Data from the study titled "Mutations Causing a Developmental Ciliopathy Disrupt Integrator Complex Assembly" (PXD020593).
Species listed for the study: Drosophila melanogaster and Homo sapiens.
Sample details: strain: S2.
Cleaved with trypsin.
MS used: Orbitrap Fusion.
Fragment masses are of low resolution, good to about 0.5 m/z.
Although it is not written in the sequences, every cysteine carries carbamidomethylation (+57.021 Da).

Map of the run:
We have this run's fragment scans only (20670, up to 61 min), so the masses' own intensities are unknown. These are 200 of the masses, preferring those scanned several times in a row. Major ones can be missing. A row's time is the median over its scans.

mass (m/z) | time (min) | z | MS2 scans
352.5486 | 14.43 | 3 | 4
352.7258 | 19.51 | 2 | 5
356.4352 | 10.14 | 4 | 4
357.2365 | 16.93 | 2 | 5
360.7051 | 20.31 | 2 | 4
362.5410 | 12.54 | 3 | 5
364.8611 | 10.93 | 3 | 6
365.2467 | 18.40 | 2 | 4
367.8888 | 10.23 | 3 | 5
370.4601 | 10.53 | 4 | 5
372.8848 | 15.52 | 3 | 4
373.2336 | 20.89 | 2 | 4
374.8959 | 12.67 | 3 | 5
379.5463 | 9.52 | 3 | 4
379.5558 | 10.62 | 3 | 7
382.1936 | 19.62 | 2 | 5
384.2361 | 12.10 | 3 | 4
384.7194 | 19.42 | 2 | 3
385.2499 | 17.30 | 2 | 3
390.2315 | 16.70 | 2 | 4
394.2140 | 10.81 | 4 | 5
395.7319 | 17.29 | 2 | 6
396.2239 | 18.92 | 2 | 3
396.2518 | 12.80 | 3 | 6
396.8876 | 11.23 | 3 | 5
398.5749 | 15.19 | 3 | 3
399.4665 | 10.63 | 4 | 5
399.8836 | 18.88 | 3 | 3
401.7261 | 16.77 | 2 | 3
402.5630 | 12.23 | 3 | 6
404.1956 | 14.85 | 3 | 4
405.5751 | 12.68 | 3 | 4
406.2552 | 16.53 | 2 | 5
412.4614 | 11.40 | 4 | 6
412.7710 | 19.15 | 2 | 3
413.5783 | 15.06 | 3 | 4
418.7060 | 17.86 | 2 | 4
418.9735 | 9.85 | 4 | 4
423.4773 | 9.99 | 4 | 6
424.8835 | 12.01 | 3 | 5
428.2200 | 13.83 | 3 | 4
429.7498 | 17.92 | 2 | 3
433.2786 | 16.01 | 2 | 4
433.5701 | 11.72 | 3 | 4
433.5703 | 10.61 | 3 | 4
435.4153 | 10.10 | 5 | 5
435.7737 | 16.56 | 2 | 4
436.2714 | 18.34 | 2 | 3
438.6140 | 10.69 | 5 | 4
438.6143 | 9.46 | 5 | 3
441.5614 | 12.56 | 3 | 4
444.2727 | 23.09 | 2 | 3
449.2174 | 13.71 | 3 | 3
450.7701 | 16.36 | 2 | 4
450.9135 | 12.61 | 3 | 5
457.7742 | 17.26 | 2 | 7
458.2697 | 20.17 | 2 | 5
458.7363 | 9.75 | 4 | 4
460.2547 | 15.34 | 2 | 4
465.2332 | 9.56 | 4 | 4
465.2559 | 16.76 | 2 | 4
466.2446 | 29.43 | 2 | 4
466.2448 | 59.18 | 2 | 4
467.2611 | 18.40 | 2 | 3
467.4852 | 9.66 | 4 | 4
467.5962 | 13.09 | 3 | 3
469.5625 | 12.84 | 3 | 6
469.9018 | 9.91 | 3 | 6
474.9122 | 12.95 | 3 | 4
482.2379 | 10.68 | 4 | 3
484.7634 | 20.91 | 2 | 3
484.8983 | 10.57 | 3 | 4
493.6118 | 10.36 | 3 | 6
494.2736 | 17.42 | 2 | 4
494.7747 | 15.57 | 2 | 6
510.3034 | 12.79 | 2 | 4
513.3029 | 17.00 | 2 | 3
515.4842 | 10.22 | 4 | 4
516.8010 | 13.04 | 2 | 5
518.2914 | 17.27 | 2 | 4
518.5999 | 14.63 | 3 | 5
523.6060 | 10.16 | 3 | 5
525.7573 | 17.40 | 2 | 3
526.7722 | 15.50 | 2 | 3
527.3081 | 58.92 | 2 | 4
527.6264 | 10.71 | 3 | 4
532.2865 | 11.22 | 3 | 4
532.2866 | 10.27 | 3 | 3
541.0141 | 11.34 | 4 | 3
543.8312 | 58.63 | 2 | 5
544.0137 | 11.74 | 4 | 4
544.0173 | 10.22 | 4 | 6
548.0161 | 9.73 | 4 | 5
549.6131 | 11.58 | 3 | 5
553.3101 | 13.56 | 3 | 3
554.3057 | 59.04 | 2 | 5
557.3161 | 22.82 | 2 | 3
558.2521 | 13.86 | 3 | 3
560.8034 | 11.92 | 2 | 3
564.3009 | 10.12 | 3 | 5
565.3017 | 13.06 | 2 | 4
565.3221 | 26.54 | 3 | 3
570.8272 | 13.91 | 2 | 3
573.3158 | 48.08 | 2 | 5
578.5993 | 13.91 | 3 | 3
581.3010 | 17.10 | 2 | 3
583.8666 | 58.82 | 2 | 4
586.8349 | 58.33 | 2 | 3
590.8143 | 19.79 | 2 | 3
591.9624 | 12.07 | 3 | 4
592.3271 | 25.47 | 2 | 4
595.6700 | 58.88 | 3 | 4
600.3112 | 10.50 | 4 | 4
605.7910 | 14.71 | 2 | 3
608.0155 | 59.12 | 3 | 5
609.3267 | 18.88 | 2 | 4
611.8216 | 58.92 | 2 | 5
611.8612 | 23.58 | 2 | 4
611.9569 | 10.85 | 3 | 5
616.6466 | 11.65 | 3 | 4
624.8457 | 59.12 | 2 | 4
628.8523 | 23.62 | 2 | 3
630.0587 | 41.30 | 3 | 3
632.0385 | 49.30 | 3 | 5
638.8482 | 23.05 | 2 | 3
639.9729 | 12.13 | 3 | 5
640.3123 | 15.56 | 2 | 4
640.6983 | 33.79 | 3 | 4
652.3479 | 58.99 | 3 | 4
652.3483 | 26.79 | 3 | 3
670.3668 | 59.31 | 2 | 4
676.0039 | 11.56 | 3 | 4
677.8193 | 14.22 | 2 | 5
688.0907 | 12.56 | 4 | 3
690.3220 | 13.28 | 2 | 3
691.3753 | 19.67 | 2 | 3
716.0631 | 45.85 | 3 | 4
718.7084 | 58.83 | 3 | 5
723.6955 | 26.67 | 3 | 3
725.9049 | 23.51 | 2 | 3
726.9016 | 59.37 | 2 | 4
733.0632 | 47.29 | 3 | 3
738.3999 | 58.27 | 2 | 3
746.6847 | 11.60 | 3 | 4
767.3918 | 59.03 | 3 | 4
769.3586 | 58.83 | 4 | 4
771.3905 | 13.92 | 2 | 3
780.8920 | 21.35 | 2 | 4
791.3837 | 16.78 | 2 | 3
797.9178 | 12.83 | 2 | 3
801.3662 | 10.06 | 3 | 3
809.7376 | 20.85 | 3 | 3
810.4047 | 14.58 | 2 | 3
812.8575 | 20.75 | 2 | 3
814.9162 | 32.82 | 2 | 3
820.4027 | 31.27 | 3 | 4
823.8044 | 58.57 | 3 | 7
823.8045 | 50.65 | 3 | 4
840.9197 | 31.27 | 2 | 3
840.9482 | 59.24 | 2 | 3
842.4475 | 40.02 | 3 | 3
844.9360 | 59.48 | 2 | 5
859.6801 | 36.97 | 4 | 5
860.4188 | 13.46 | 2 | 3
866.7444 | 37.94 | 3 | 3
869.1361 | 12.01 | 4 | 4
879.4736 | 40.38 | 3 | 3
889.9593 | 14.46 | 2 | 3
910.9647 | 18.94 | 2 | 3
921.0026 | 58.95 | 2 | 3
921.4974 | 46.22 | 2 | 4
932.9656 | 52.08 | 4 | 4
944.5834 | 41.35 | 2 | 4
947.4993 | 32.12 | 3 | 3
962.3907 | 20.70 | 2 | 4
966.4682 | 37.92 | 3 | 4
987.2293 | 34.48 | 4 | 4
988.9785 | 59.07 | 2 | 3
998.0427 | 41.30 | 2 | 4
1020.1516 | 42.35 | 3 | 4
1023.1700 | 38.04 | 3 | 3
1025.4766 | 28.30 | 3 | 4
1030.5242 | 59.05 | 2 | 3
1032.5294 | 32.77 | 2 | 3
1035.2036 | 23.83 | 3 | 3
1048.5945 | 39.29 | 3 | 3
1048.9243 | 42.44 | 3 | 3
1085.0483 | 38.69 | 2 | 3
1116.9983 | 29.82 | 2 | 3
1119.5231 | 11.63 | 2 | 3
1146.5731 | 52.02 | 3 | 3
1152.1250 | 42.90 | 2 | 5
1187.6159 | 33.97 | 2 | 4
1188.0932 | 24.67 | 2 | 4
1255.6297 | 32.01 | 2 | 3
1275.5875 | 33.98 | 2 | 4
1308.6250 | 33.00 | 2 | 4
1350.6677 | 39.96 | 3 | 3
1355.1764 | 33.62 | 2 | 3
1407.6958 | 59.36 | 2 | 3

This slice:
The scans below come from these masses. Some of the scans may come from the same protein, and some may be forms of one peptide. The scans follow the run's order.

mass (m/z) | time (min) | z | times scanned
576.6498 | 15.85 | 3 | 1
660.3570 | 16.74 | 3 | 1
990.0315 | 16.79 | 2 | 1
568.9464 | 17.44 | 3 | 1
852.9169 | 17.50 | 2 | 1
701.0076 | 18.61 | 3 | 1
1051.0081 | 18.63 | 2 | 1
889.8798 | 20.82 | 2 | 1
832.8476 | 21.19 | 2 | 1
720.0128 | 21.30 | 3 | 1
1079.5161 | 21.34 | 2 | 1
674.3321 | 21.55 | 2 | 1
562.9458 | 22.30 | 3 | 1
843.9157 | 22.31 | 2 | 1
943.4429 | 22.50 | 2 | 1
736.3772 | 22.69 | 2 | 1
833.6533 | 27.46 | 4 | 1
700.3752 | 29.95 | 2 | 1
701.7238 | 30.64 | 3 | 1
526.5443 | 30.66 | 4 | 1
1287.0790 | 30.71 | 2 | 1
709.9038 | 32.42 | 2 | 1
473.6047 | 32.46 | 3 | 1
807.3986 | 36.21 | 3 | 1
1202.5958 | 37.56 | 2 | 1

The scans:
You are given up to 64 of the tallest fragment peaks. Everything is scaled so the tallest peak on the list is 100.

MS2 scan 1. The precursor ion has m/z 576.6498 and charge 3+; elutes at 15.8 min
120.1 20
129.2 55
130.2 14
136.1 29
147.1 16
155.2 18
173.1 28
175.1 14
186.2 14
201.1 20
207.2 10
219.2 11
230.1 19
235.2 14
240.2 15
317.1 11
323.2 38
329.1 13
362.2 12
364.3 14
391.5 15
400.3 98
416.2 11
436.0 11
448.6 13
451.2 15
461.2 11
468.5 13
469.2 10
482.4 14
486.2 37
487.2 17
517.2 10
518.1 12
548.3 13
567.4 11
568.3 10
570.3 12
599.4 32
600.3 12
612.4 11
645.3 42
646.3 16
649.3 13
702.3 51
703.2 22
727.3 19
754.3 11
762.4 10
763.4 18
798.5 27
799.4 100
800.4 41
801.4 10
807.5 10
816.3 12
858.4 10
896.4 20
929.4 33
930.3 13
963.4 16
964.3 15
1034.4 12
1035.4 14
Peptide matches:
1) KKELLDMAPGPSVQSK (confidence 99%)
Protein: Coilin (coil, A1Z7A8)
Fragment annotation:
m/z 147.1: y_1 +K
m/z 362.2: y_3 +QS
m/z 461.2: y_4 +V
m/z 548.3: y_5 +S
m/z 645.3: y_6 +P
m/z 323.2: y_6^2
m/z 702.3: y_7 +G
m/z 799.4: y_8 +P
m/z 400.3: y_8^2
m/z 436.0: y_9^2 +A
m/z 129.2: b_2^2 +KK
m/z 612.4: b_5 +ELL
m/z 364.3: b_6^2 +D
m/z 858.4: b_7 +M
m/z 929.4: b_8 +A
m/z 727.3: b_6 or y_14-18^2
m/z 646.3: y_6 M+1
m/z 703.2: y_7 M+1
m/z 930.3: b_8 M+1

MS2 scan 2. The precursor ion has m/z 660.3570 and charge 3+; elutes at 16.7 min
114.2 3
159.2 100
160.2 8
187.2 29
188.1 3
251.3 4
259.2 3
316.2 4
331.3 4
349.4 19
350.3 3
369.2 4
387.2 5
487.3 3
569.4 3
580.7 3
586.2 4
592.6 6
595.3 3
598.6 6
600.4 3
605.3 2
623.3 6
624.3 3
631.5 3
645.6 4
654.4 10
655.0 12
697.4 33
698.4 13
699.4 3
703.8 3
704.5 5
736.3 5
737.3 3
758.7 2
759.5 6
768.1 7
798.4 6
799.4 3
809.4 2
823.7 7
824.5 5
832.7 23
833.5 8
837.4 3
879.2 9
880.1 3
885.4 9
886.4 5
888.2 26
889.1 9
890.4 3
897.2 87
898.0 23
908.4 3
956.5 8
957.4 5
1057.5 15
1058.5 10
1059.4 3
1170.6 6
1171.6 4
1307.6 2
Peptide matches:
1) SVEEQVHLTASTPLRPSK (confidence 99%)
Protein: Coilin (coil, A1Z7A8)
Fragment annotation:
m/z 331.3: y_3 +PSK
m/z 487.3: y_4 +R
m/z 600.4: y_5 +L
m/z 697.4: y_6 +P
m/z 349.4: y_6^2
m/z 798.4: y_7 +T
m/z 885.4: y_8 +S
m/z 956.5: y_9 +A
m/z 1057.5: y_10 +T
m/z 1170.6: y_11 +L
m/z 1307.6: y_12 +H
m/z 703.8: y_13^2 +V
m/z 832.7: y_15^2 +EQ
m/z 897.2: y_16^2 +E
m/z 187.2: b_2 +SV
m/z 316.2: b_3 +E
m/z 809.4: b_7
m/z 888.2: y_16-18^2
m/z 159.2: a_2
m/z 698.4: y_6 M+1
m/z 799.4: y_7 M+1
m/z 886.4: y_8 M+1
m/z 957.4: y_9 M+1
m/z 1058.5: y_10 M+1
m/z 1171.6: y_11 M+1

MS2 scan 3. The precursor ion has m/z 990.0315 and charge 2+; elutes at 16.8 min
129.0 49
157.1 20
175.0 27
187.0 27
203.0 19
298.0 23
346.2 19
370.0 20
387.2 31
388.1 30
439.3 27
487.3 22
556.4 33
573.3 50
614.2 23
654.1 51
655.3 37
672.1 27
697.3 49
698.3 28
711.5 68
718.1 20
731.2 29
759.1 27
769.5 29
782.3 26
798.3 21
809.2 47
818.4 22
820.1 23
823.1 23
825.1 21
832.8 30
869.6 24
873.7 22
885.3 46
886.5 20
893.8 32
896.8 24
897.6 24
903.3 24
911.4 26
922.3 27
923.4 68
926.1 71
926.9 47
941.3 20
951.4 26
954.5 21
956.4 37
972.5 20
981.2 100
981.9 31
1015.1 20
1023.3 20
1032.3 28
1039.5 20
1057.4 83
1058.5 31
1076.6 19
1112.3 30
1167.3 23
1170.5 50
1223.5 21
Same neutral mass as scan 2, in a different charge state and at about the same time. The peaks in common include scan 2's y_6, y_7, y_8, y_9, y_10, y_11, y_15^2 and y_16^2.
Peptide matches:
1) SVEEQVHLTASTPLRPSK (confidence 99%)
Protein: Coilin (coil, A1Z7A8)
Fragment annotation:
m/z 487.3: y_4
m/z 697.3: y_6 +PL
m/z 798.3: y_7 +T
m/z 885.3: y_8 +S
m/z 956.4: y_9 +A
m/z 1057.4: y_10 +T
m/z 1170.5: y_11 +L
m/z 832.8: y_15^2
m/z 896.8: y_16^2 +E
m/z 187.0: b_2 +SV
m/z 672.1: b_6
m/z 809.2: b_7 +H
m/z 922.3: b_8 +L
m/z 1023.3: b_9 +T
m/z 129.0: y_1-18
m/z 1039.5: y_10-18
m/z 298.0: b_3-18
m/z 654.1: b_6-18
m/z 981.2: precursor-18^2
m/z 981.9: precursor-17^2
m/z 698.3: y_6 M+1
m/z 886.5: y_8 M+1
m/z 1058.5: y_10 M+1

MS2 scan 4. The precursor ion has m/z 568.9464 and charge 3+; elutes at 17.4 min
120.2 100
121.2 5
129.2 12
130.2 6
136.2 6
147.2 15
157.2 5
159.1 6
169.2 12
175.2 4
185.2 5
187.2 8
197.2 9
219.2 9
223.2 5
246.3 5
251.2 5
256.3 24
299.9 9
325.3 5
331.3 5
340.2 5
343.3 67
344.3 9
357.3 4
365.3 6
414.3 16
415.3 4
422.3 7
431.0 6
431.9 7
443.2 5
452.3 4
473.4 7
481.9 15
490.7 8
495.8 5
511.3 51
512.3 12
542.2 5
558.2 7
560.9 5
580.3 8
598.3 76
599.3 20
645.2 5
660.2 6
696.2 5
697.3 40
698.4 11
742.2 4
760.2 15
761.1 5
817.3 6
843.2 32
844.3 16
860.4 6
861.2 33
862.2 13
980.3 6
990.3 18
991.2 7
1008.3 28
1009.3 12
Peptide matches:
1) FASHDSDTFVSPAPVK (confidence 99%)
Protein: Coilin (coil, A1Z7A8)
Fragment annotation:
m/z 147.2: y_1 +K
m/z 246.3: y_2 +V
m/z 343.3: y_3 +P
m/z 414.3: y_4 +A
m/z 511.3: y_5 +P
m/z 256.3: y_5^2
m/z 598.3: y_6 +S
m/z 299.9: y_6^2
m/z 697.3: y_7 +V
m/z 473.4: y_9^2 +TF
m/z 219.2: b_2 +FA
m/z 443.2: b_4 +SH
m/z 558.2: b_5 +D
m/z 645.2: b_6 +S
m/z 760.2: b_7 +D
m/z 861.2: b_8 +T
m/z 431.0: b_8^2
m/z 1008.3: b_9 +F
m/z 580.3: y_6-18
m/z 742.2: b_7-18
m/z 843.2: b_8-18
m/z 990.3: b_9-18
m/z 120.2: immonium F
m/z 415.3: y_4 M+1
m/z 512.3: y_5 M+1
m/z 599.3: y_6 M+1
m/z 698.4: y_7 M+1
m/z 761.1: b_7 M+1
m/z 862.2: b_8 M+1
m/z 991.2: b_9-18 M+1
m/z 1009.3: b_9 M+1

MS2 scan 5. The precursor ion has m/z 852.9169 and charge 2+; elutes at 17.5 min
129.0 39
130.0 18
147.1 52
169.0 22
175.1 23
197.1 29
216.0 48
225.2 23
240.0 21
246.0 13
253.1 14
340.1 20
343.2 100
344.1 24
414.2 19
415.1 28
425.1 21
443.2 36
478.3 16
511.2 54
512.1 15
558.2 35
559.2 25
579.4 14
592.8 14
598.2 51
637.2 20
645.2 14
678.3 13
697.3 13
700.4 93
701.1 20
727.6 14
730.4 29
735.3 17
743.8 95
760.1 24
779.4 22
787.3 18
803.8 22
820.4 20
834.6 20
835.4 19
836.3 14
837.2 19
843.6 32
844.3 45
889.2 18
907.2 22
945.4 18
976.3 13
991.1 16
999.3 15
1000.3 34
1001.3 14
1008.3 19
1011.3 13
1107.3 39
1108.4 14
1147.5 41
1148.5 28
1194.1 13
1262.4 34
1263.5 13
The same neutral mass as scan 4, at another charge and at about the same time. Shared peaks include that scan's b_9, y_1, y_2, y_3, y_4, y_5, y_6 and y_7.
Peptide matches:
1) FASHDSDTFVSPAPVK (confidence 99%)
Protein: Coilin (coil, A1Z7A8)
Fragment annotation:
m/z 147.1: y_1 +K
m/z 246.0: y_2 +V
m/z 343.2: y_3 +P
m/z 414.2: y_4 +A
m/z 511.2: y_5 +P
m/z 598.2: y_6 +S
m/z 697.3: y_7 +V
m/z 844.3: y_8 +F
m/z 945.4: y_9 +T
m/z 1147.5: y_11 +SD
m/z 1262.4: y_12 +D
m/z 700.4: y_13^2 +H
m/z 743.8: y_14^2 +S
m/z 779.4: y_15^2 +A
m/z 443.2: b_4
m/z 558.2: b_5 +D
m/z 645.2: b_6 +S
m/z 760.1: b_7 +D
m/z 1008.3: b_9 +TF
m/z 1107.3: b_10 +V
m/z 730.4: b_14^2
m/z 129.0: y_1-18
m/z 425.1: b_4-18
m/z 415.1: a_4
m/z 843.6: precursor-18^2
m/z 512.1: y_5 M+1
m/z 1108.4: b_10 M+1
m/z 1148.5: y_11 M+1
m/z 1263.5: y_12 M+1

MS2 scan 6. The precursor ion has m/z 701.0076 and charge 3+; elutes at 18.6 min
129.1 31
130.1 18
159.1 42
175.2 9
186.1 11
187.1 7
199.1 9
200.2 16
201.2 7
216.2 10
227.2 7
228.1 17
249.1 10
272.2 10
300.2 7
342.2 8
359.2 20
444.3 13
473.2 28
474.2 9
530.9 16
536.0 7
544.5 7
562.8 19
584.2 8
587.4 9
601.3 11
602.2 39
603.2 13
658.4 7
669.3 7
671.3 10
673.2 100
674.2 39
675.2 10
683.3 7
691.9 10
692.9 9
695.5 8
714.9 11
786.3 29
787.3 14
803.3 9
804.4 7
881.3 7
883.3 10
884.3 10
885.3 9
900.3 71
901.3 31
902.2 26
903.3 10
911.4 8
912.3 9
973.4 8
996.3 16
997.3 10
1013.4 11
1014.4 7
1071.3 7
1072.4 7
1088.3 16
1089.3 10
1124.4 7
Peptide matches:
1) SKNQNNSEWINIAENPSR (confidence 98%)
Protein: Coilin (coil, A1Z7A8)
Fragment annotation:
m/z 359.2: y_3 +PSR
m/z 473.2: y_4 +N
m/z 602.2: y_5 +E
m/z 673.2: y_6 +A
m/z 786.3: y_7 +I
m/z 900.3: y_8 +N
m/z 1013.4: y_9 +I
m/z 216.2: b_2 +SK
m/z 1088.3: b_9
m/z 601.3: b_10^2 +I
m/z 658.4: b_11^2 +N
m/z 714.9: b_12^2 +I
m/z 584.2: y_5-18
m/z 883.3: y_8-17
m/z 669.3: b_6-17
m/z 1071.3: b_9-17
m/z 911.4: b_16-18^2
m/z 159.1: immonium W
m/z 474.2: y_4 M+1
m/z 603.2: y_5 M+1
m/z 674.2: y_6 M+1
m/z 787.3: y_7 M+1
m/z 901.3: y_8 M+1
m/z 1014.4: y_9 M+1
m/z 1089.3: b_9 M+1

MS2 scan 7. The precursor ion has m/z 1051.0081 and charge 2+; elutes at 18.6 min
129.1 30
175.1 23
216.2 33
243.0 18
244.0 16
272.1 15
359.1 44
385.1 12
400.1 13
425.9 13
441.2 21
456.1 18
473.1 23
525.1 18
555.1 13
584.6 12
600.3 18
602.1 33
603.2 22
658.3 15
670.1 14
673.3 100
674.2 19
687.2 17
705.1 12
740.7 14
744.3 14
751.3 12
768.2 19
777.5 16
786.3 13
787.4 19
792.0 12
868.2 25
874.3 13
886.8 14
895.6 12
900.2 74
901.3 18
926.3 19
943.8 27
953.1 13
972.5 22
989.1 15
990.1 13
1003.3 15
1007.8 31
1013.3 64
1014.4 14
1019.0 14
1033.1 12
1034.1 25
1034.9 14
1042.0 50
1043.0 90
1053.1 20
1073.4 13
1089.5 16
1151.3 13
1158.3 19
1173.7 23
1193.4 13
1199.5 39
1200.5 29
The same neutral mass as scan 6, at another charge and at about the same time. Recurring here: that scan's b_2, y_3, y_4, y_5, y_6, y_7, y_8 and y_9.
Peptide matches:
1) SKNQNNSEWINIAENPSR (confidence 99%)
Protein: Coilin (coil, A1Z7A8)
Fragment annotation:
m/z 175.1: y_1 +R
m/z 359.1: y_3 +PS
m/z 473.1: y_4 +N
m/z 602.1: y_5 +E
m/z 673.3: y_6 +A
m/z 786.3: y_7 +I
m/z 900.2: y_8 +N
m/z 1013.3: y_9 +I
m/z 1199.5: y_10 +W
m/z 600.3: y_10^2
m/z 1007.8: y_17^2
m/z 216.2: b_2 +SK
m/z 456.1: y_4-17
m/z 768.2: y_7-18
m/z 441.2: b_4-17
m/z 555.1: b_5-17
m/z 874.3: a_8
m/z 658.3: a_6 or b_11^2
m/z 1042.0: precursor-18^2
m/z 1043.0: precursor-17^2
m/z 674.2: y_6 M+1
m/z 901.3: y_8 M+1
m/z 1014.4: y_9 M+1
m/z 1200.5: y_10 M+1

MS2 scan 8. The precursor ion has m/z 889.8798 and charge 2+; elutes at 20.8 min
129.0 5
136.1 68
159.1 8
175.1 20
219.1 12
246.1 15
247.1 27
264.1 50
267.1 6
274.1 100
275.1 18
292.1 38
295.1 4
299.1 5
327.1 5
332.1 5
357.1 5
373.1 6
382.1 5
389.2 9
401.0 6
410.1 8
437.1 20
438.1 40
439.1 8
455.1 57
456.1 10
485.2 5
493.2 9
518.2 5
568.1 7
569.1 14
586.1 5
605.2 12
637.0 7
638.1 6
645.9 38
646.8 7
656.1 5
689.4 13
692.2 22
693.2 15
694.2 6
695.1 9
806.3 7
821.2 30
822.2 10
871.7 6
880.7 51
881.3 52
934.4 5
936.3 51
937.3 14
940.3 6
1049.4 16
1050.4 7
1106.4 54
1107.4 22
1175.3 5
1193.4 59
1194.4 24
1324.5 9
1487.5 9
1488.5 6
Peptide matches:
1) QYYMSGLDESSEDVR (confidence 99%)
Protein: Coilin (coil, A1Z7A8)
Fragment annotation:
m/z 175.1: y_1 +R
m/z 274.1: y_2 +V
m/z 389.2: y_3 +D
m/z 518.2: y_4 +E
m/z 605.2: y_5 +S
m/z 692.2: y_6 +S
m/z 821.2: y_7 +E
m/z 936.3: y_8 +D
m/z 1049.4: y_9 +L
m/z 1106.4: y_10 +G
m/z 1193.4: y_11 +S
m/z 1324.5: y_12 +M
m/z 292.1: b_2 +QY
m/z 455.1: b_3 +Y
m/z 586.1: b_4 +M
m/z 1175.3: y_11-18
m/z 437.1: b_3-18
m/z 438.1: b_3-17
m/z 568.1: b_4-18
m/z 569.1: b_4-17
m/z 656.1: b_5-17
m/z 940.3: b_8-18
m/z 264.1: a_2
m/z 1487.5: y_13 or b_13-18
m/z 881.3: precursor-18^2
m/z 136.1: immonium Y
m/z 439.1: b_3-17 M+1
m/z 456.1: b_3 M+1
m/z 822.2: y_7 M+1
m/z 937.3: y_8 M+1
m/z 1050.4: y_9 M+1
m/z 1107.4: y_10 M+1
m/z 1194.4: y_11 M+1

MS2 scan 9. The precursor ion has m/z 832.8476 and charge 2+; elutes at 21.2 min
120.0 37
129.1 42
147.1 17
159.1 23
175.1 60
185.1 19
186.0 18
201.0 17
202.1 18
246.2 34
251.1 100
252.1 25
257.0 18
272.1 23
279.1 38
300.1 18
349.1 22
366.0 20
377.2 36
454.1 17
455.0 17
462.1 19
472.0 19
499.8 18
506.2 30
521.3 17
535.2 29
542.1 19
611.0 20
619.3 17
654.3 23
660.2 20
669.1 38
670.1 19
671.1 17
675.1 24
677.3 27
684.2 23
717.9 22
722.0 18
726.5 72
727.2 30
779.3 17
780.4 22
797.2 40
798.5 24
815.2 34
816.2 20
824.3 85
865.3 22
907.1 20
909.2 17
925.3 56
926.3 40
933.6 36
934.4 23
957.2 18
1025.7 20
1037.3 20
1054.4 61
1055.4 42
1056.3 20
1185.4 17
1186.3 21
Peptide matches:
1) MFSNMEQQYEMAR (confidence 99%)
Protein: RH70372p (CG6340, Q8MQL9)
Fragment annotation:
m/z 175.1: y_1 +R
m/z 246.2: y_2 +A
m/z 377.2: y_3 +M
m/z 506.2: y_4 +E
m/z 669.1: y_5 +Y
m/z 797.2: y_6 +Q
m/z 925.3: y_7 +Q
m/z 1054.4: y_8 +E
m/z 1185.4: y_9 +M
m/z 279.1: b_2 +MF
m/z 366.0: b_3 +S
m/z 611.0: b_5 +NM
m/z 779.3: y_6-18
m/z 1037.3: y_8-17
m/z 462.1: b_4-18
m/z 251.1: a_2
m/z 120.0: immonium F
m/z 670.1: y_5 M+1
m/z 926.3: y_7 M+1
m/z 1055.4: y_8 M+1

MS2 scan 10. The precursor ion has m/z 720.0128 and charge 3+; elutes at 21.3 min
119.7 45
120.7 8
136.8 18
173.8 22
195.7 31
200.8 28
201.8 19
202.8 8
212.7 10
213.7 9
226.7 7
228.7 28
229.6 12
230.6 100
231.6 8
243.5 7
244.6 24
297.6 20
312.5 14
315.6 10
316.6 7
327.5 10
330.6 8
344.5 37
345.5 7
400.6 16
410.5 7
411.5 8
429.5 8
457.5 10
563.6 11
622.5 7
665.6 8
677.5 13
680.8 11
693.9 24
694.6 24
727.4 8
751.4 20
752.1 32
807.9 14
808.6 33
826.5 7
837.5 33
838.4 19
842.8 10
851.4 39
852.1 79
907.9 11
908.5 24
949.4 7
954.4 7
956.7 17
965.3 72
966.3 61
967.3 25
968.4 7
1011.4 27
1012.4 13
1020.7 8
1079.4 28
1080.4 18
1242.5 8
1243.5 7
Peptide matches:
1) TQNLSIDGSYLECNYRPK (confidence 99%)
Protein: GM01970p (Rrp46, Q95TW1)
Fragment annotation:
m/z 400.6: y_3 +RPK
m/z 200.8: y_3^2
m/z 563.6: y_4 +Y
m/z 677.5: y_5 +N
m/z 837.5: y_6 +C
m/z 1242.5: y_9 +YLE
m/z 665.6: y_10^2 +S
m/z 693.9: y_11^2 +G
m/z 751.4: y_12^2 +D
m/z 807.9: y_13^2 +I
m/z 851.4: y_14^2 +S
m/z 907.9: y_15^2 +L
m/z 965.3: y_16^2 +N
m/z 344.5: b_3 +TQN
m/z 1079.4: b_10 or y_8
m/z 838.4: y_6 M+1
m/z 1243.5: y_9 M+1

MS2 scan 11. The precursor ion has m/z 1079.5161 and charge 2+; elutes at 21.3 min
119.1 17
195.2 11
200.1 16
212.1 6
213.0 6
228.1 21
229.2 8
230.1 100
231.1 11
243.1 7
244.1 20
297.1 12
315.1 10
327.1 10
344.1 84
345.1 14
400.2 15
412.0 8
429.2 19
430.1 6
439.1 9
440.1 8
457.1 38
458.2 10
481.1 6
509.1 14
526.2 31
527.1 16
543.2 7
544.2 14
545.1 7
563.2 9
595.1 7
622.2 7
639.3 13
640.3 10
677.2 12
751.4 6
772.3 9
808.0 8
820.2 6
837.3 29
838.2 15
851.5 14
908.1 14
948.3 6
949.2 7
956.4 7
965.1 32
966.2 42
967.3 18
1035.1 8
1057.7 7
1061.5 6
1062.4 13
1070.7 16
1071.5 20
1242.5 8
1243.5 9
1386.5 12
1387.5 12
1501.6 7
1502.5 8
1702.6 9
Same neutral mass as scan 10, at another charge and at about the same time. Recurring here: scan 10's y_5, y_6, y_9, y_12^2, y_13^2, y_14^2, y_15^2 and y_16^2.
Peptide matches:
1) TQNLSIDGSYLECNYRPK (confidence 99%)
Protein: GM01970p (Rrp46, Q95TW1)
Fragment annotation:
m/z 244.1: y_2 +PK
m/z 400.2: y_3 +R
m/z 563.2: y_4 +Y
m/z 677.2: y_5 +N
m/z 837.3: y_6 +C
m/z 966.2: y_7 +E
m/z 1242.5: y_9 +YL
m/z 622.2: y_9^2
m/z 1386.5: y_11 +GS
m/z 1501.6: y_12 +D
m/z 751.4: y_12^2
m/z 808.0: y_13^2 +I
m/z 851.5: y_14^2 +S
m/z 908.1: y_15^2 +L
m/z 965.1: y_16^2 +N
m/z 230.1: b_2 +TQ
m/z 344.1: b_3 +N
m/z 457.1: b_4 +L
m/z 544.2: b_5 +S
m/z 772.3: b_7 +ID
m/z 820.2: y_6-17
m/z 948.3: y_7-18
m/z 212.1: b_2-18
m/z 327.1: b_3-17
m/z 439.1: b_4-18
m/z 526.2: b_5-18
m/z 639.3: b_6-18
m/z 429.2: a_4
m/z 1062.4: b_10-17 or y_8-17
m/z 1070.7: precursor-18^2
m/z 1071.5: precursor-17^2
m/z 458.2: b_4 M+1
m/z 545.1: b_5 M+1
m/z 838.2: y_6 M+1
m/z 967.3: y_7 M+1
m/z 1387.5: y_11 M+1

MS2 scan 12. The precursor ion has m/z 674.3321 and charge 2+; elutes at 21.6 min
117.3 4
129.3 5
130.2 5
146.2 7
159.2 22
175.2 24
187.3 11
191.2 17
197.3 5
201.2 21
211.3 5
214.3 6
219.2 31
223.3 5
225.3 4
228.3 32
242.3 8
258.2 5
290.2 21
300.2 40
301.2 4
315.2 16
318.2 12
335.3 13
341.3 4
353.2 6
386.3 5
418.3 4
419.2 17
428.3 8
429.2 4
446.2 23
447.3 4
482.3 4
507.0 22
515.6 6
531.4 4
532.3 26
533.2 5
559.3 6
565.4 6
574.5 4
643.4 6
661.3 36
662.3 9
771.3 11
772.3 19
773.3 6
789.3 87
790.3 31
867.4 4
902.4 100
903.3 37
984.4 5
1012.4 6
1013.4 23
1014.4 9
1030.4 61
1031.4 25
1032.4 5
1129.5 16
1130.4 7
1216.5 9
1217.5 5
Peptide matches:
1) MSVQIQELEDR (confidence 99%)
Protein: GM01970p (Rrp46, Q95TW1)
Fragment annotation:
m/z 175.2: y_1 +R
m/z 419.2: y_3 +ED
m/z 532.3: y_4 +L
m/z 661.3: y_5 +E
m/z 789.3: y_6 +Q
m/z 902.4: y_7 +I
m/z 1030.4: y_8 +Q
m/z 1129.5: y_9 +V
m/z 565.4: y_9^2
m/z 1216.5: y_10 +S
m/z 219.2: b_2 +MS
m/z 318.2: b_3 +V
m/z 446.2: b_4 +Q
m/z 559.3: b_5 +I
m/z 643.4: y_5-18
m/z 771.3: y_6-18
m/z 772.3: y_6-17
m/z 1012.4: y_8-18
m/z 1013.4: y_8-17
m/z 507.0: y_8-18^2
m/z 201.2: b_2-18
m/z 300.2: b_3-18
m/z 428.3: b_4-18
m/z 191.2: a_2
m/z 418.3: a_4
m/z 531.4: a_5
m/z 290.2: y_2 or a_3
m/z 447.3: b_4 M+1
m/z 533.2: y_4 M+1
m/z 662.3: y_5 M+1
m/z 773.3: y_6-17 M+1
m/z 790.3: y_6 M+1
m/z 903.3: y_7 M+1
m/z 1014.4: y_8-17 M+1
m/z 1031.4: y_8 M+1
m/z 1130.4: y_9 M+1
m/z 1217.5: y_10 M+1

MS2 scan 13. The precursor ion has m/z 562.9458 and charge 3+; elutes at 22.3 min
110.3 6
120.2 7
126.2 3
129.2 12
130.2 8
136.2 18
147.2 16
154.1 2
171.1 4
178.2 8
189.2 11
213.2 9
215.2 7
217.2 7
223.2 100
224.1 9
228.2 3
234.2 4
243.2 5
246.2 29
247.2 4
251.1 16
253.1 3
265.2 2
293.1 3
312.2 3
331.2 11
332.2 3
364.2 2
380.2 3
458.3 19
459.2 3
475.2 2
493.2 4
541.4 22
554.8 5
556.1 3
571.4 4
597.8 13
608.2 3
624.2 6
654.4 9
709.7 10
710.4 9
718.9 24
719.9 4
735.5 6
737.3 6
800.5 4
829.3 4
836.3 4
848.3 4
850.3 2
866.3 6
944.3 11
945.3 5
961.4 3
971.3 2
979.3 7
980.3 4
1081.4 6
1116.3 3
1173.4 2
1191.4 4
Peptide matches:
1) SYEILHDEELPDVK (confidence 99%)
Protein: Coilin (coil, A1Z7A8)
Fragment annotation:
m/z 147.2: y_1 +K
m/z 246.2: y_2 +V
m/z 458.3: y_4 +PD
m/z 571.4: y_5 +L
m/z 541.4: y_9^2
m/z 597.8: y_10^2 +L
m/z 654.4: y_11^2 +I
m/z 718.9: y_12^2 +E
m/z 800.5: y_13^2 +Y
m/z 251.1: b_2 +SY
m/z 380.2: b_3 +E
m/z 493.2: b_4 +I
m/z 129.2: y_1-18
m/z 228.2: y_2-18
m/z 223.2: a_2
m/z 710.4: y_12-17^2 or y_12-18^2
m/z 136.2: immonium Y
m/z 459.2: y_4 M+1

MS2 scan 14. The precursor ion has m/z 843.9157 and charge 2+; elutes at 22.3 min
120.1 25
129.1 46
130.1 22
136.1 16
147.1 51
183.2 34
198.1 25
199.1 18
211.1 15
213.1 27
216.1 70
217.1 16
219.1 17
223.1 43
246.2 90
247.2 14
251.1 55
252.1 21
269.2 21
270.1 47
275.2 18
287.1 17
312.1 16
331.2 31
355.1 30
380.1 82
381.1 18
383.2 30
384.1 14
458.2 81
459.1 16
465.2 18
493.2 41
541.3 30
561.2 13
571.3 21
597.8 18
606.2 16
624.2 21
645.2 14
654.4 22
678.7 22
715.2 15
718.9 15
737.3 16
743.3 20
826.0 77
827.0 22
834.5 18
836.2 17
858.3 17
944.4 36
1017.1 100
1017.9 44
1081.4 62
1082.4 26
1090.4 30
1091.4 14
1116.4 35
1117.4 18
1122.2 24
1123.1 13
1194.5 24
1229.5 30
Same neutral mass as scan 13, at another charge and at about the same time. Recurring here: that scan's y_1, y_2, y_4, y_5, y_9^2, y_10^2, y_11^2 and y_12^2.
Peptide matches:
1) SYEILHDEELPDVK (confidence 99%)
Protein: Coilin (coil, A1Z7A8)
Fragment annotation:
m/z 147.1: y_1 +K
m/z 246.2: y_2 +V
m/z 458.2: y_4 +PD
m/z 571.3: y_5 +L
m/z 944.4: y_8 +DEE
m/z 1081.4: y_9 +H
m/z 541.3: y_9^2
m/z 1194.5: y_10 +L
m/z 597.8: y_10^2
m/z 654.4: y_11^2 +I
m/z 718.9: y_12^2 +E
m/z 251.1: b_2 +SY
m/z 380.1: b_3 +E
m/z 493.2: b_4 +I
m/z 606.2: b_5 +L
m/z 743.3: b_6 +H
m/z 858.3: b_7 +D
m/z 1116.4: b_9 +EE
m/z 1229.5: b_10 +L
m/z 129.1: y_1-18
m/z 223.1: a_2
m/z 465.2: a_4
m/z 136.1: immonium Y
m/z 381.1: b_3 M+1
m/z 459.1: y_4 M+1
m/z 1082.4: y_9 M+1
m/z 1117.4: b_9 M+1

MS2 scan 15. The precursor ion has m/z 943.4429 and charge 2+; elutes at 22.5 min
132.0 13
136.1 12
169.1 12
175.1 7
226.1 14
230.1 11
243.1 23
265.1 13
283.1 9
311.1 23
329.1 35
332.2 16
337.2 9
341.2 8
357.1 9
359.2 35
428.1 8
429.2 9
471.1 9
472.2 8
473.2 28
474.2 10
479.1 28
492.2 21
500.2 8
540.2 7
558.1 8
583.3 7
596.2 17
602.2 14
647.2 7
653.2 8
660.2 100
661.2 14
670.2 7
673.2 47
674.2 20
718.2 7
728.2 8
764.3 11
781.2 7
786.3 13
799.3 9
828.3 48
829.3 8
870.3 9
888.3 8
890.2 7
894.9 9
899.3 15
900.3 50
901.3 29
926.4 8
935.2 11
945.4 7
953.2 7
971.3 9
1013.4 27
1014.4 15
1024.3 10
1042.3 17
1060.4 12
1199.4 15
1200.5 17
Against scan 6, the neutral mass is about 215.13 Da lighter. Shared peaks include that scan's y_3, y_4, y_5, y_6, y_7, y_8 and y_9.
Peptide matches:
1) NQNNSEWINIAENPSR (confidence 99%)
Protein: Coilin (coil, A1Z7A8)
Fragment annotation:
m/z 175.1: y_1 +R
m/z 359.2: y_3 +PS
m/z 473.2: y_4 +N
m/z 602.2: y_5 +E
m/z 673.2: y_6 +A
m/z 786.3: y_7 +I
m/z 900.3: y_8 +N
m/z 1013.4: y_9 +I
m/z 1199.4: y_10 +W
m/z 243.1: b_2 +NQ
m/z 357.1: b_3 +N
m/z 471.1: b_4 +N
m/z 558.1: b_5 +S
m/z 341.2: y_3-18
m/z 540.2: b_5-18
m/z 670.2: b_6-17
m/z 329.1: a_3
m/z 474.2: y_4 M+1
m/z 674.2: y_6 M+1
m/z 901.3: y_8 M+1
m/z 1014.4: y_9 M+1

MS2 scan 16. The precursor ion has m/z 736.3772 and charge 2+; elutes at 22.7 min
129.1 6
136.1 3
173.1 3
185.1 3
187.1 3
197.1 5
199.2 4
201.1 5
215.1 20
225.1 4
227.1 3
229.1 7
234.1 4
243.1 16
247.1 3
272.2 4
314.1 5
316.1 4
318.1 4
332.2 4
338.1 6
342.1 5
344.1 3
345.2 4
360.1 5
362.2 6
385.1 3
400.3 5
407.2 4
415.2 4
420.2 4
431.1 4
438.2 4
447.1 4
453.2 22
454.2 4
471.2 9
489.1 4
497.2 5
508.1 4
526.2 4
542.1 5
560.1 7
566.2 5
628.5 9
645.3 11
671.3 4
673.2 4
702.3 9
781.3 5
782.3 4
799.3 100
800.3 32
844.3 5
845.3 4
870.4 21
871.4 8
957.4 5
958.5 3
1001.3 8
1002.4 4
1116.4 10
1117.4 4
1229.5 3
Compared with scan 1, this peptide measures about 256.19 Da lighter. The peaks in common include scan 1's y_3, y_6, y_7, y_8 and y_8^2. Moved by the same mass: scan 1's b_8 to 673.2 (b_6 here).
Peptide matches:
1) ELLDMAPGPSVQSK (confidence 99%)
Protein: Coilin (coil, A1Z7A8)
Fragment annotation:
m/z 234.1: y_2 +SK
m/z 362.2: y_3 +Q
m/z 645.3: y_6 +PSV
m/z 702.3: y_7 +G
m/z 799.3: y_8 +P
m/z 400.3: y_8^2
m/z 870.4: y_9 +A
m/z 1001.3: y_10 +M
m/z 1116.4: y_11 +D
m/z 1229.5: y_12 +L
m/z 243.1: b_2 +EL
m/z 471.2: b_4 +LD
m/z 673.2: b_6 +MA
m/z 129.1: y_1-18
m/z 344.1: y_3-18
m/z 781.3: y_8-18
m/z 225.1: b_2-18
m/z 338.1: b_3-18
m/z 453.2: b_4-18
m/z 215.1: a_2
m/z 800.3: y_8 M+1
m/z 871.4: y_9 M+1
m/z 1002.4: y_10 M+1
m/z 1117.4: y_11 M+1

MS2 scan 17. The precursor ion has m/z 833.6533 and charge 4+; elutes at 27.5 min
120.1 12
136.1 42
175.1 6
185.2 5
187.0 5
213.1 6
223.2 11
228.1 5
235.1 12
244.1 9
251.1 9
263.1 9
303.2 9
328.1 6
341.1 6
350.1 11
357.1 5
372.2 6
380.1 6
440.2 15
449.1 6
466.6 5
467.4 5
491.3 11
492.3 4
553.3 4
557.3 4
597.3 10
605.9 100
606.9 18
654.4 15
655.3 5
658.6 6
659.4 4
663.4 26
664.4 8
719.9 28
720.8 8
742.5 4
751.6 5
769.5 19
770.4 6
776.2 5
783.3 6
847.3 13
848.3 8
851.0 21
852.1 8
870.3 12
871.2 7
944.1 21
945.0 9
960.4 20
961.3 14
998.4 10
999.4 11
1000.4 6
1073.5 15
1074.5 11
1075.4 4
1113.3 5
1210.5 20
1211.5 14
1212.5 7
Peptide matches:
1) YSFAAVHAIIN[Deamidated]EQGEYVLDPDQSETLHQR (confidence 65%)
2) YSFAAVHAIINEQ[Deamidated]GEYVLDPDQSETLHQR (confidence 15%)
3) YSFAAVHAIINEQGEYVLDPDQSETLHQR via the M+1 peak (confidence 15%)
Protein: GM01970p (Rrp46, Q95TW1)
Fragment annotation under the best match:
m/z 175.1: y_1 +R
m/z 303.2: y_2 +Q
m/z 440.2: y_3 +H
m/z 553.3: y_4 +L
m/z 654.4: y_5 +T
m/z 783.3: y_6 +E
m/z 870.3: y_7 +S
m/z 998.4: y_8 +Q
m/z 557.3: y_9^2 +D
m/z 1210.5: y_10 +P
m/z 605.9: y_10^2
m/z 663.4: y_11^2 +D
m/z 719.9: y_12^2 +L
m/z 769.5: y_13^2 +V
m/z 851.0: y_14^2 +Y
m/z 944.1: y_16^2 +GE
m/z 251.1: b_2 +YS
m/z 235.1: b_4^2 +FA
m/z 776.2: b_7 +AVH
m/z 847.3: b_8 +A
m/z 960.4: b_9 +I
m/z 1073.5: b_10 +I
m/z 380.1: b_3-18
m/z 999.4: y_17-17^2 or y_17-18^2
m/z 120.1: immonium F
m/z 136.1: immonium Y
m/z 655.3: y_5 M+1
m/z 848.3: b_8 M+1
m/z 871.2: y_7 M+1
m/z 961.3: b_9 M+1
m/z 1074.5: b_10 M+1
m/z 1211.5: y_10 M+1

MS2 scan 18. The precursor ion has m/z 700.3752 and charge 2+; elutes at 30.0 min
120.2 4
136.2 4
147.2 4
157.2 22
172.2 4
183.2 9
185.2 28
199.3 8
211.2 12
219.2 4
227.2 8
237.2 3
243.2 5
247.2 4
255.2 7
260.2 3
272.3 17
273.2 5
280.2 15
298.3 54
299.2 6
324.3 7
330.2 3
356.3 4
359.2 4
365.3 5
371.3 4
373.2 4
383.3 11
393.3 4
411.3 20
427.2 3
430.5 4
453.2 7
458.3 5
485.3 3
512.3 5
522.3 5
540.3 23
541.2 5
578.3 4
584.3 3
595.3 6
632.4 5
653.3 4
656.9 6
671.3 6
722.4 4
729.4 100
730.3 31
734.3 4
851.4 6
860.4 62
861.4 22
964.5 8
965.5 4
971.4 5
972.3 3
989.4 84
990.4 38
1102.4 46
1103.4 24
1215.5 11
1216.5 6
Peptide matches:
1) SPLLEMPFNVPR (confidence 99%)
Protein: Coilin (coil, A1Z7A8)
Fragment annotation:
m/z 272.3: y_2 +PR
m/z 371.3: y_3 +V
m/z 485.3: y_4 +N
m/z 632.4: y_5 +F
m/z 729.4: y_6 +P
m/z 365.3: y_6^2
m/z 860.4: y_7 +M
m/z 989.4: y_8 +E
m/z 1102.4: y_9 +L
m/z 1215.5: y_10 +L
m/z 656.9: y_11^2 +P
m/z 185.2: b_2 +SP
m/z 298.3: b_3 +L
m/z 411.3: b_4 +L
m/z 540.3: b_5 +E
m/z 671.3: b_6 +M
m/z 255.2: y_2-17
m/z 971.4: y_8-18
m/z 280.2: b_3-18
m/z 393.3: b_4-18
m/z 522.3: b_5-18
m/z 653.3: b_6-18
m/z 383.3: a_4
m/z 512.3: a_5
m/z 157.2: a_2 or y_1-18
m/z 120.2: immonium F
m/z 541.2: b_5 M+1
m/z 730.3: y_6 M+1
m/z 861.4: y_7 M+1
m/z 990.4: y_8 M+1
m/z 1103.4: y_9 M+1
m/z 1216.5: y_10 M+1

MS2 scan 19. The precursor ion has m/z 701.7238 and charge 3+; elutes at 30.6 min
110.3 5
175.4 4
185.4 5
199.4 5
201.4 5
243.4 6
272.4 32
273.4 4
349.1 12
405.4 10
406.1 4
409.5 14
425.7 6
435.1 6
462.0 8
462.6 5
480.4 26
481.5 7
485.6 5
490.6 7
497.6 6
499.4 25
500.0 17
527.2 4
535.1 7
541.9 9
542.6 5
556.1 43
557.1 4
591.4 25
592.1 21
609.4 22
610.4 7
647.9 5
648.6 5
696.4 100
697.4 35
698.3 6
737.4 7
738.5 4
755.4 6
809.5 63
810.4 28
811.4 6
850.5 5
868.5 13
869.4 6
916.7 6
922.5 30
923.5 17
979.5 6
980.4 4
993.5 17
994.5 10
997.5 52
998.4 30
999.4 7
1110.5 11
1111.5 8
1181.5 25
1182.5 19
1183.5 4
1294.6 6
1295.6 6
Peptide matches:
1) EAAIRDVLELALLSEAHPR (confidence 99%)
Protein: GM01970p (Rrp46, Q95TW1)
Fragment annotation:
m/z 272.4: y_2 +PR
m/z 409.5: y_3 +H
m/z 480.4: y_4 +A
m/z 609.4: y_5 +E
m/z 696.4: y_6 +S
m/z 349.1: y_6^2
m/z 809.5: y_7 +L
m/z 405.4: y_7^2
m/z 922.5: y_8 +L
m/z 462.0: y_8^2
m/z 993.5: y_9 +A
m/z 497.6: y_9^2
m/z 755.4: b_7
m/z 868.5: b_8 +L
m/z 997.5: b_9 +E
m/z 499.4: b_9^2
m/z 1110.5: b_10 +L
m/z 556.1: b_10^2
m/z 1181.5: b_11 +A
m/z 1294.6: b_12 +L
m/z 647.9: b_12^2
m/z 737.4: b_7-18
m/z 850.5: b_8-18
m/z 591.4: b_11^2 or y_5-18
m/z 481.5: y_4 M+1
m/z 610.4: y_5 M+1
m/z 697.4: y_6 M+1
m/z 738.5: b_7-18 M+1
m/z 810.4: y_7 M+1
m/z 869.4: b_8 M+1
m/z 923.5: y_8 M+1
m/z 994.5: y_9 M+1
m/z 998.4: b_9 M+1
m/z 1111.5: b_10 M+1
m/z 1182.5: b_11 M+1
m/z 1295.6: b_12 M+1

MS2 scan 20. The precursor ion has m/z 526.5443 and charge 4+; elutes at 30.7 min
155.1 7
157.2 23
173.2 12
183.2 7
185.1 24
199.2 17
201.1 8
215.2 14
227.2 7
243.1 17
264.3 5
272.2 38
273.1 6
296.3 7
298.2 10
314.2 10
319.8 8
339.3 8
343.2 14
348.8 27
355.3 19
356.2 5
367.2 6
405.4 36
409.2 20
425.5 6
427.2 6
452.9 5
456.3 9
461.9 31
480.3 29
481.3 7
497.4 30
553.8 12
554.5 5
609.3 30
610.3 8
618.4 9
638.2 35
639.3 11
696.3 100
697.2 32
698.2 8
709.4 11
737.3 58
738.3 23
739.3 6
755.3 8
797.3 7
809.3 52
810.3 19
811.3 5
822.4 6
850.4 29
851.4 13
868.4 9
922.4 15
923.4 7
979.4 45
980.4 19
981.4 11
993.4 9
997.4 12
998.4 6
Same neutral mass as scan 19, in a different charge state and at about the same time. The peaks in common include that scan's y_6, y_6^2, y_7, y_7^2, y_8, y_8^2, y_9 and y_9^2.
Peptide matches:
1) EAAIRDVLELALLSEAHPR (confidence 99%)
Protein: GM01970p (Rrp46, Q95TW1)
Fragment annotation:
m/z 272.2: y_2 +PR
m/z 409.2: y_3 +H
m/z 480.3: y_4 +A
m/z 609.3: y_5 +E
m/z 696.3: y_6 +S
m/z 348.8: y_6^2
m/z 809.3: y_7 +L
m/z 405.4: y_7^2
m/z 922.4: y_8 +L
m/z 461.9: y_8^2
m/z 993.4: y_9 +A
m/z 497.4: y_9^2
m/z 553.8: y_10^2 +L
m/z 618.4: y_11^2 +E
m/z 201.1: b_2 +EA
m/z 755.3: b_7
m/z 868.4: b_8 +L
m/z 157.2: y_1-18
m/z 367.2: b_4-18
m/z 737.3: b_7-18
m/z 850.4: b_8-18
m/z 173.2: a_2
m/z 481.3: y_4 M+1
m/z 610.3: y_5 M+1
m/z 697.2: y_6 M+1
m/z 738.3: b_7-18 M+1
m/z 810.3: y_7 M+1
m/z 851.4: b_8-18 M+1
m/z 923.4: y_8 M+1

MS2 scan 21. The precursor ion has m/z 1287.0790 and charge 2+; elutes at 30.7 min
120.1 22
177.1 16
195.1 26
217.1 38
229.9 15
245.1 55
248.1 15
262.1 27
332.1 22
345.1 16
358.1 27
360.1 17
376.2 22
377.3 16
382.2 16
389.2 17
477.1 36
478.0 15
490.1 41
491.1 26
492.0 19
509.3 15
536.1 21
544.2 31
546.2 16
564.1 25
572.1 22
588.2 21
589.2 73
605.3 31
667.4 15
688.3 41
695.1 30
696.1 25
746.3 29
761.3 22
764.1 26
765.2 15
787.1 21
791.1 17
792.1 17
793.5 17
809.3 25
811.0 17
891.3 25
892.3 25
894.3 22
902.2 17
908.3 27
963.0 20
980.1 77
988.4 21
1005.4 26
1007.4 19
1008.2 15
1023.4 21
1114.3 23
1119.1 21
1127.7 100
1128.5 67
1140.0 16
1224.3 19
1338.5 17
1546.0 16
Peptide matches:
1) GFDPFMNVVLDDTVEECKDNTK (confidence 99%)
Protein: Probable small nuclear ribonucleoprotein G (SNRPG, Q9VXE0)
Fragment annotation:
m/z 248.1: y_2 +TK
m/z 477.1: y_4 +DN
m/z 605.3: y_5 +K
m/z 765.2: y_6 +C
m/z 894.3: y_7 +E
m/z 1023.4: y_8 +E
m/z 1338.5: y_11 +DTV
m/z 1127.7: y_19^2
m/z 564.1: b_5
m/z 695.1: b_6 +M
m/z 809.3: b_7 +N
m/z 908.3: b_8 +V
m/z 1007.4: b_9 +V
m/z 345.1: y_3-17
m/z 588.2: y_5-17
m/z 546.2: b_5-18
m/z 891.3: b_8-17
m/z 177.1: a_2
m/z 536.1: a_5
m/z 1005.4: y_8-18 or y_17^2
m/z 120.1: immonium F
m/z 478.0: y_4 M+1

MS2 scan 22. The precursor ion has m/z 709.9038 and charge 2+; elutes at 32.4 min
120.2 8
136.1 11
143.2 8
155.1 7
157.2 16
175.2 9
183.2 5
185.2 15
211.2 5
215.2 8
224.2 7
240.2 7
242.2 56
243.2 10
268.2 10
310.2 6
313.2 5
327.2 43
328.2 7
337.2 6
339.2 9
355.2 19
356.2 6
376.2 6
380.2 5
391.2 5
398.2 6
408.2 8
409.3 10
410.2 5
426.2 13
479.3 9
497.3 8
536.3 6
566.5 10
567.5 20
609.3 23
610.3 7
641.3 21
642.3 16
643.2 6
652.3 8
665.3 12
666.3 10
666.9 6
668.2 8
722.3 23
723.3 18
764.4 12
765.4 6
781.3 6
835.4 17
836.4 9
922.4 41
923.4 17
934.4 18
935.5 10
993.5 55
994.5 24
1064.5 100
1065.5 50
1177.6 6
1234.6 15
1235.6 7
Peptide matches:
1) SPGIAASLLSISFR (confidence 99%)
Protein: Coilin (coil, A1Z7A8)
Fragment annotation:
m/z 175.2: y_1 +R
m/z 409.3: y_3 +SF
m/z 609.3: y_5 +SI
m/z 722.3: y_6 +L
m/z 835.4: y_7 +L
m/z 922.4: y_8 +S
m/z 993.5: y_9 +A
m/z 1064.5: y_10 +A
m/z 1177.6: y_11 +I
m/z 1234.6: y_12 +G
m/z 185.2: b_2 +SP
m/z 242.2: b_3 +G
m/z 355.2: b_4 +I
m/z 426.2: b_5 +A
m/z 497.3: b_6 +A
m/z 391.2: y_3-18
m/z 224.2: b_3-18
m/z 337.2: b_4-18
m/z 408.2: b_5-18
m/z 479.3: b_6-18
m/z 327.2: a_4
m/z 398.2: a_5
m/z 157.2: a_2 or y_1-18
m/z 120.2: immonium F
m/z 356.2: b_4 M+1
m/z 610.3: y_5 M+1
m/z 836.4: y_7 M+1
m/z 923.4: y_8 M+1
m/z 994.5: y_9 M+1
m/z 1065.5: y_10 M+1
m/z 1235.6: y_12 M+1

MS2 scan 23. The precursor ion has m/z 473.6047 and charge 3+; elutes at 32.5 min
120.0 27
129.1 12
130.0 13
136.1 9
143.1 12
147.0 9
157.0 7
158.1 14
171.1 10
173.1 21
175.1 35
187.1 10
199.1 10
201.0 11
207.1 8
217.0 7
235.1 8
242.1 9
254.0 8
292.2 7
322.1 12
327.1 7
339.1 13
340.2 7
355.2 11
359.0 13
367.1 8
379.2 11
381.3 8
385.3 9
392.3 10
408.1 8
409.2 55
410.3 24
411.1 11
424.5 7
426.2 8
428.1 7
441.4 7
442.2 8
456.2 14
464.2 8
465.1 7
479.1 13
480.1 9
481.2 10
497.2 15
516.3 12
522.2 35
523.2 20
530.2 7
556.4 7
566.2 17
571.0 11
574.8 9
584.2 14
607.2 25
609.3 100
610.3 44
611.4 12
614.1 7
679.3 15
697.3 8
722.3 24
The same neutral mass as scan 22, at another charge and at about the same time. The peaks in common include that scan's b_3, b_4, b_5, y_1, y_3, y_5 and y_6.
Peptide matches:
1) SPGIAASLLSISFR (confidence 99%)
Protein: Coilin (coil, A1Z7A8)
Fragment annotation:
m/z 175.1: y_1 +R
m/z 322.1: y_2 +F
m/z 409.2: y_3 +S
m/z 522.2: y_4 +I
m/z 609.3: y_5 +S
m/z 722.3: y_6 +L
m/z 242.1: b_3 +SPG
m/z 355.2: b_4 +I
m/z 426.2: b_5 +A
m/z 584.2: b_7 +AS
m/z 697.3: b_8 +L
m/z 408.1: b_5-18
m/z 679.3: b_8-18
m/z 327.1: a_4
m/z 497.2: b_6 or y_9^2
m/z 120.0: immonium F
m/z 610.3: y_5 M+1

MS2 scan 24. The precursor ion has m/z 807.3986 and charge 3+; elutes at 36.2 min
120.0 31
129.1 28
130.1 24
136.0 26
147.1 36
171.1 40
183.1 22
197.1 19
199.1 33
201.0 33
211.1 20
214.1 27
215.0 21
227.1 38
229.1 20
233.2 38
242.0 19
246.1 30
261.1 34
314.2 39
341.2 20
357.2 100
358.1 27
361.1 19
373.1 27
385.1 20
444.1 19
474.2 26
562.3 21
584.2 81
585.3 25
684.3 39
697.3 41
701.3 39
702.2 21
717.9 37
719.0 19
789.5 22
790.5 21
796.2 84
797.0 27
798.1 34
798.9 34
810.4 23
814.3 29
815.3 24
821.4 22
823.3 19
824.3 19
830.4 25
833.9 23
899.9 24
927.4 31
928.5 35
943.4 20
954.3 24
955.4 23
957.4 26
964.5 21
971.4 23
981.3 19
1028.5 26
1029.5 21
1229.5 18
Peptide matches:
1) GSIDACAVNCACLAM[Oxidation]LIGGLPLK (confidence 90%)
Protein: GM01970p (Rrp46, Q95TW1)
Fragment annotation:
m/z 147.1: y_1 +K
m/z 357.2: y_3 +PL
m/z 584.2: y_6 +GGL
m/z 697.3: y_7 +I
m/z 810.4: y_8 +L
m/z 957.4: y_9 +M[Oxidation]
m/z 1028.5: y_10 +A
m/z 373.1: b_4
m/z 444.1: b_5 +A
m/z 129.1: y_1-18
m/z 242.0: y_2-18
m/z 358.1: y_3 M+1
m/z 585.3: y_6 M+1
m/z 1029.5: y_10 M+1

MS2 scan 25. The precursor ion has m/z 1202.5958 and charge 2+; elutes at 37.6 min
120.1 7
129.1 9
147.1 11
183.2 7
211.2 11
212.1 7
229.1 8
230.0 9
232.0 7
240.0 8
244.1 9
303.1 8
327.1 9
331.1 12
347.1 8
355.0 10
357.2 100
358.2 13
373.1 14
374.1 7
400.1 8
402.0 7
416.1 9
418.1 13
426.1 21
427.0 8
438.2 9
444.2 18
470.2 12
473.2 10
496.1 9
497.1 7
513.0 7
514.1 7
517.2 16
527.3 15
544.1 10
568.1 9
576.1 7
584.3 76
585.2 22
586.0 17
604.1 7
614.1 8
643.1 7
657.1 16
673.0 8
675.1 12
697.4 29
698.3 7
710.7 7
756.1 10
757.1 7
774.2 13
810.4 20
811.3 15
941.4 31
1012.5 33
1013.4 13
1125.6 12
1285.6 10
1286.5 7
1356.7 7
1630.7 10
Against scan 24, the neutral mass is about 16.00 Da lighter. Recurring here: that scan's b_4, b_5, y_1, y_3, y_6, y_7 and y_8. Shifted by that mass: that scan's y_9 to 941.4, y_10 to 1012.5.
Peptide matches:
1) GSIDACAVNCACLAMLIGGLPLK (confidence 99%)
Protein: GM01970p (Rrp46, Q95TW1)
Fragment annotation:
m/z 147.1: y_1 +K
m/z 357.2: y_3 +PL
m/z 470.2: y_4 +L
m/z 527.3: y_5 +G
m/z 584.3: y_6 +G
m/z 697.4: y_7 +I
m/z 810.4: y_8 +L
m/z 941.4: y_9 +M
m/z 1012.5: y_10 +A
m/z 1125.6: y_11 +L
m/z 1285.6: y_12 +C
m/z 643.1: y_12^2
m/z 1356.7: y_13 +A
m/z 1630.7: y_15 +NC
m/z 373.1: b_4
m/z 444.2: b_5 +A
m/z 604.1: b_6 +C
m/z 675.1: b_7 +A
m/z 774.2: b_8 +V
m/z 240.0: b_3-18
m/z 355.0: b_4-18
m/z 426.1: b_5-18
m/z 657.1: b_7-18
m/z 756.1: b_8-18
m/z 230.0: a_3
m/z 416.1: a_5
m/z 576.1: a_6
m/z 358.2: y_3 M+1
m/z 585.2: y_6 M+1
m/z 698.3: y_7 M+1
m/z 1013.4: y_10 M+1
m/z 1286.5: y_12 M+1

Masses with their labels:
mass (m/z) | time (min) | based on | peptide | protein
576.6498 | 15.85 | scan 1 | KKELLDMAPGPSVQSK | coil
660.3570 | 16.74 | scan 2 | SVEEQVHLTASTPLRPSK | coil
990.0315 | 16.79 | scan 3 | SVEEQVHLTASTPLRPSK | coil
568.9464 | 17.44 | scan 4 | FASHDSDTFVSPAPVK | coil
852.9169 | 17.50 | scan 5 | FASHDSDTFVSPAPVK | coil
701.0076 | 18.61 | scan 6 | SKNQNNSEWINIAENPSR | coil
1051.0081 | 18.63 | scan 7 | SKNQNNSEWINIAENPSR | coil
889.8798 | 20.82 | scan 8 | QYYMSGLDESSEDVR | coil
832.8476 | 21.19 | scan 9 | MFSNMEQQYEMAR | RH70372p (Q8MQL9)
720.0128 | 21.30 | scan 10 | TQNLSIDGSYLECNYRPK | Rrp46
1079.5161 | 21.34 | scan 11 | TQNLSIDGSYLECNYRPK | Rrp46
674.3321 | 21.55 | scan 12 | MSVQIQELEDR | Rrp46
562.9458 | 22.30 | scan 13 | SYEILHDEELPDVK | coil
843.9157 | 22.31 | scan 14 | SYEILHDEELPDVK | coil
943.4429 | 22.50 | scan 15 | NQNNSEWINIAENPSR | coil
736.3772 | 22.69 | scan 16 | ELLDMAPGPSVQSK | coil
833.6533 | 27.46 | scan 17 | YSFAAVHAIIN[Deamidated]EQGEYVLDPDQSETLHQR (modification uncertain) | Rrp46
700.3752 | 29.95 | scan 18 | SPLLEMPFNVPR | coil
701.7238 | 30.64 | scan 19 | EAAIRDVLELALLSEAHPR | Rrp46
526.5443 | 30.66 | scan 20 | EAAIRDVLELALLSEAHPR | Rrp46
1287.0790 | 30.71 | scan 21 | GFDPFMNVVLDDTVEECKDNTK | SNRPG
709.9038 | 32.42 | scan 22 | SPGIAASLLSISFR | coil
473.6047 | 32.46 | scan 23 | SPGIAASLLSISFR | coil
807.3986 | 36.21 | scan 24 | GSIDACAVNCACLAM[Oxidation]LIGGLPLK | Rrp46
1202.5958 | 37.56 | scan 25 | GSIDACAVNCACLAMLIGGLPLK | Rrp46

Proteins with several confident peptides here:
- Scans 1, 2, 3, 4, 5, 6, 7, 8, 13, 14, 15, 16, 18, 22 and 23: 10 peptides of Coilin (coil, A1Z7A8). These scans cover residues 78-93, 102-119, 121-138, 141-156, 286-311, 365-378 and 600-614 of its 634 residues.
- Scans 10, 11, 12, 17, 19, 20, 24 and 25: 5 peptides of GM01970p (Rrp46, Q95TW1). These scans cover residues 52-69, 81-99 and 102-164 of its 233 residues.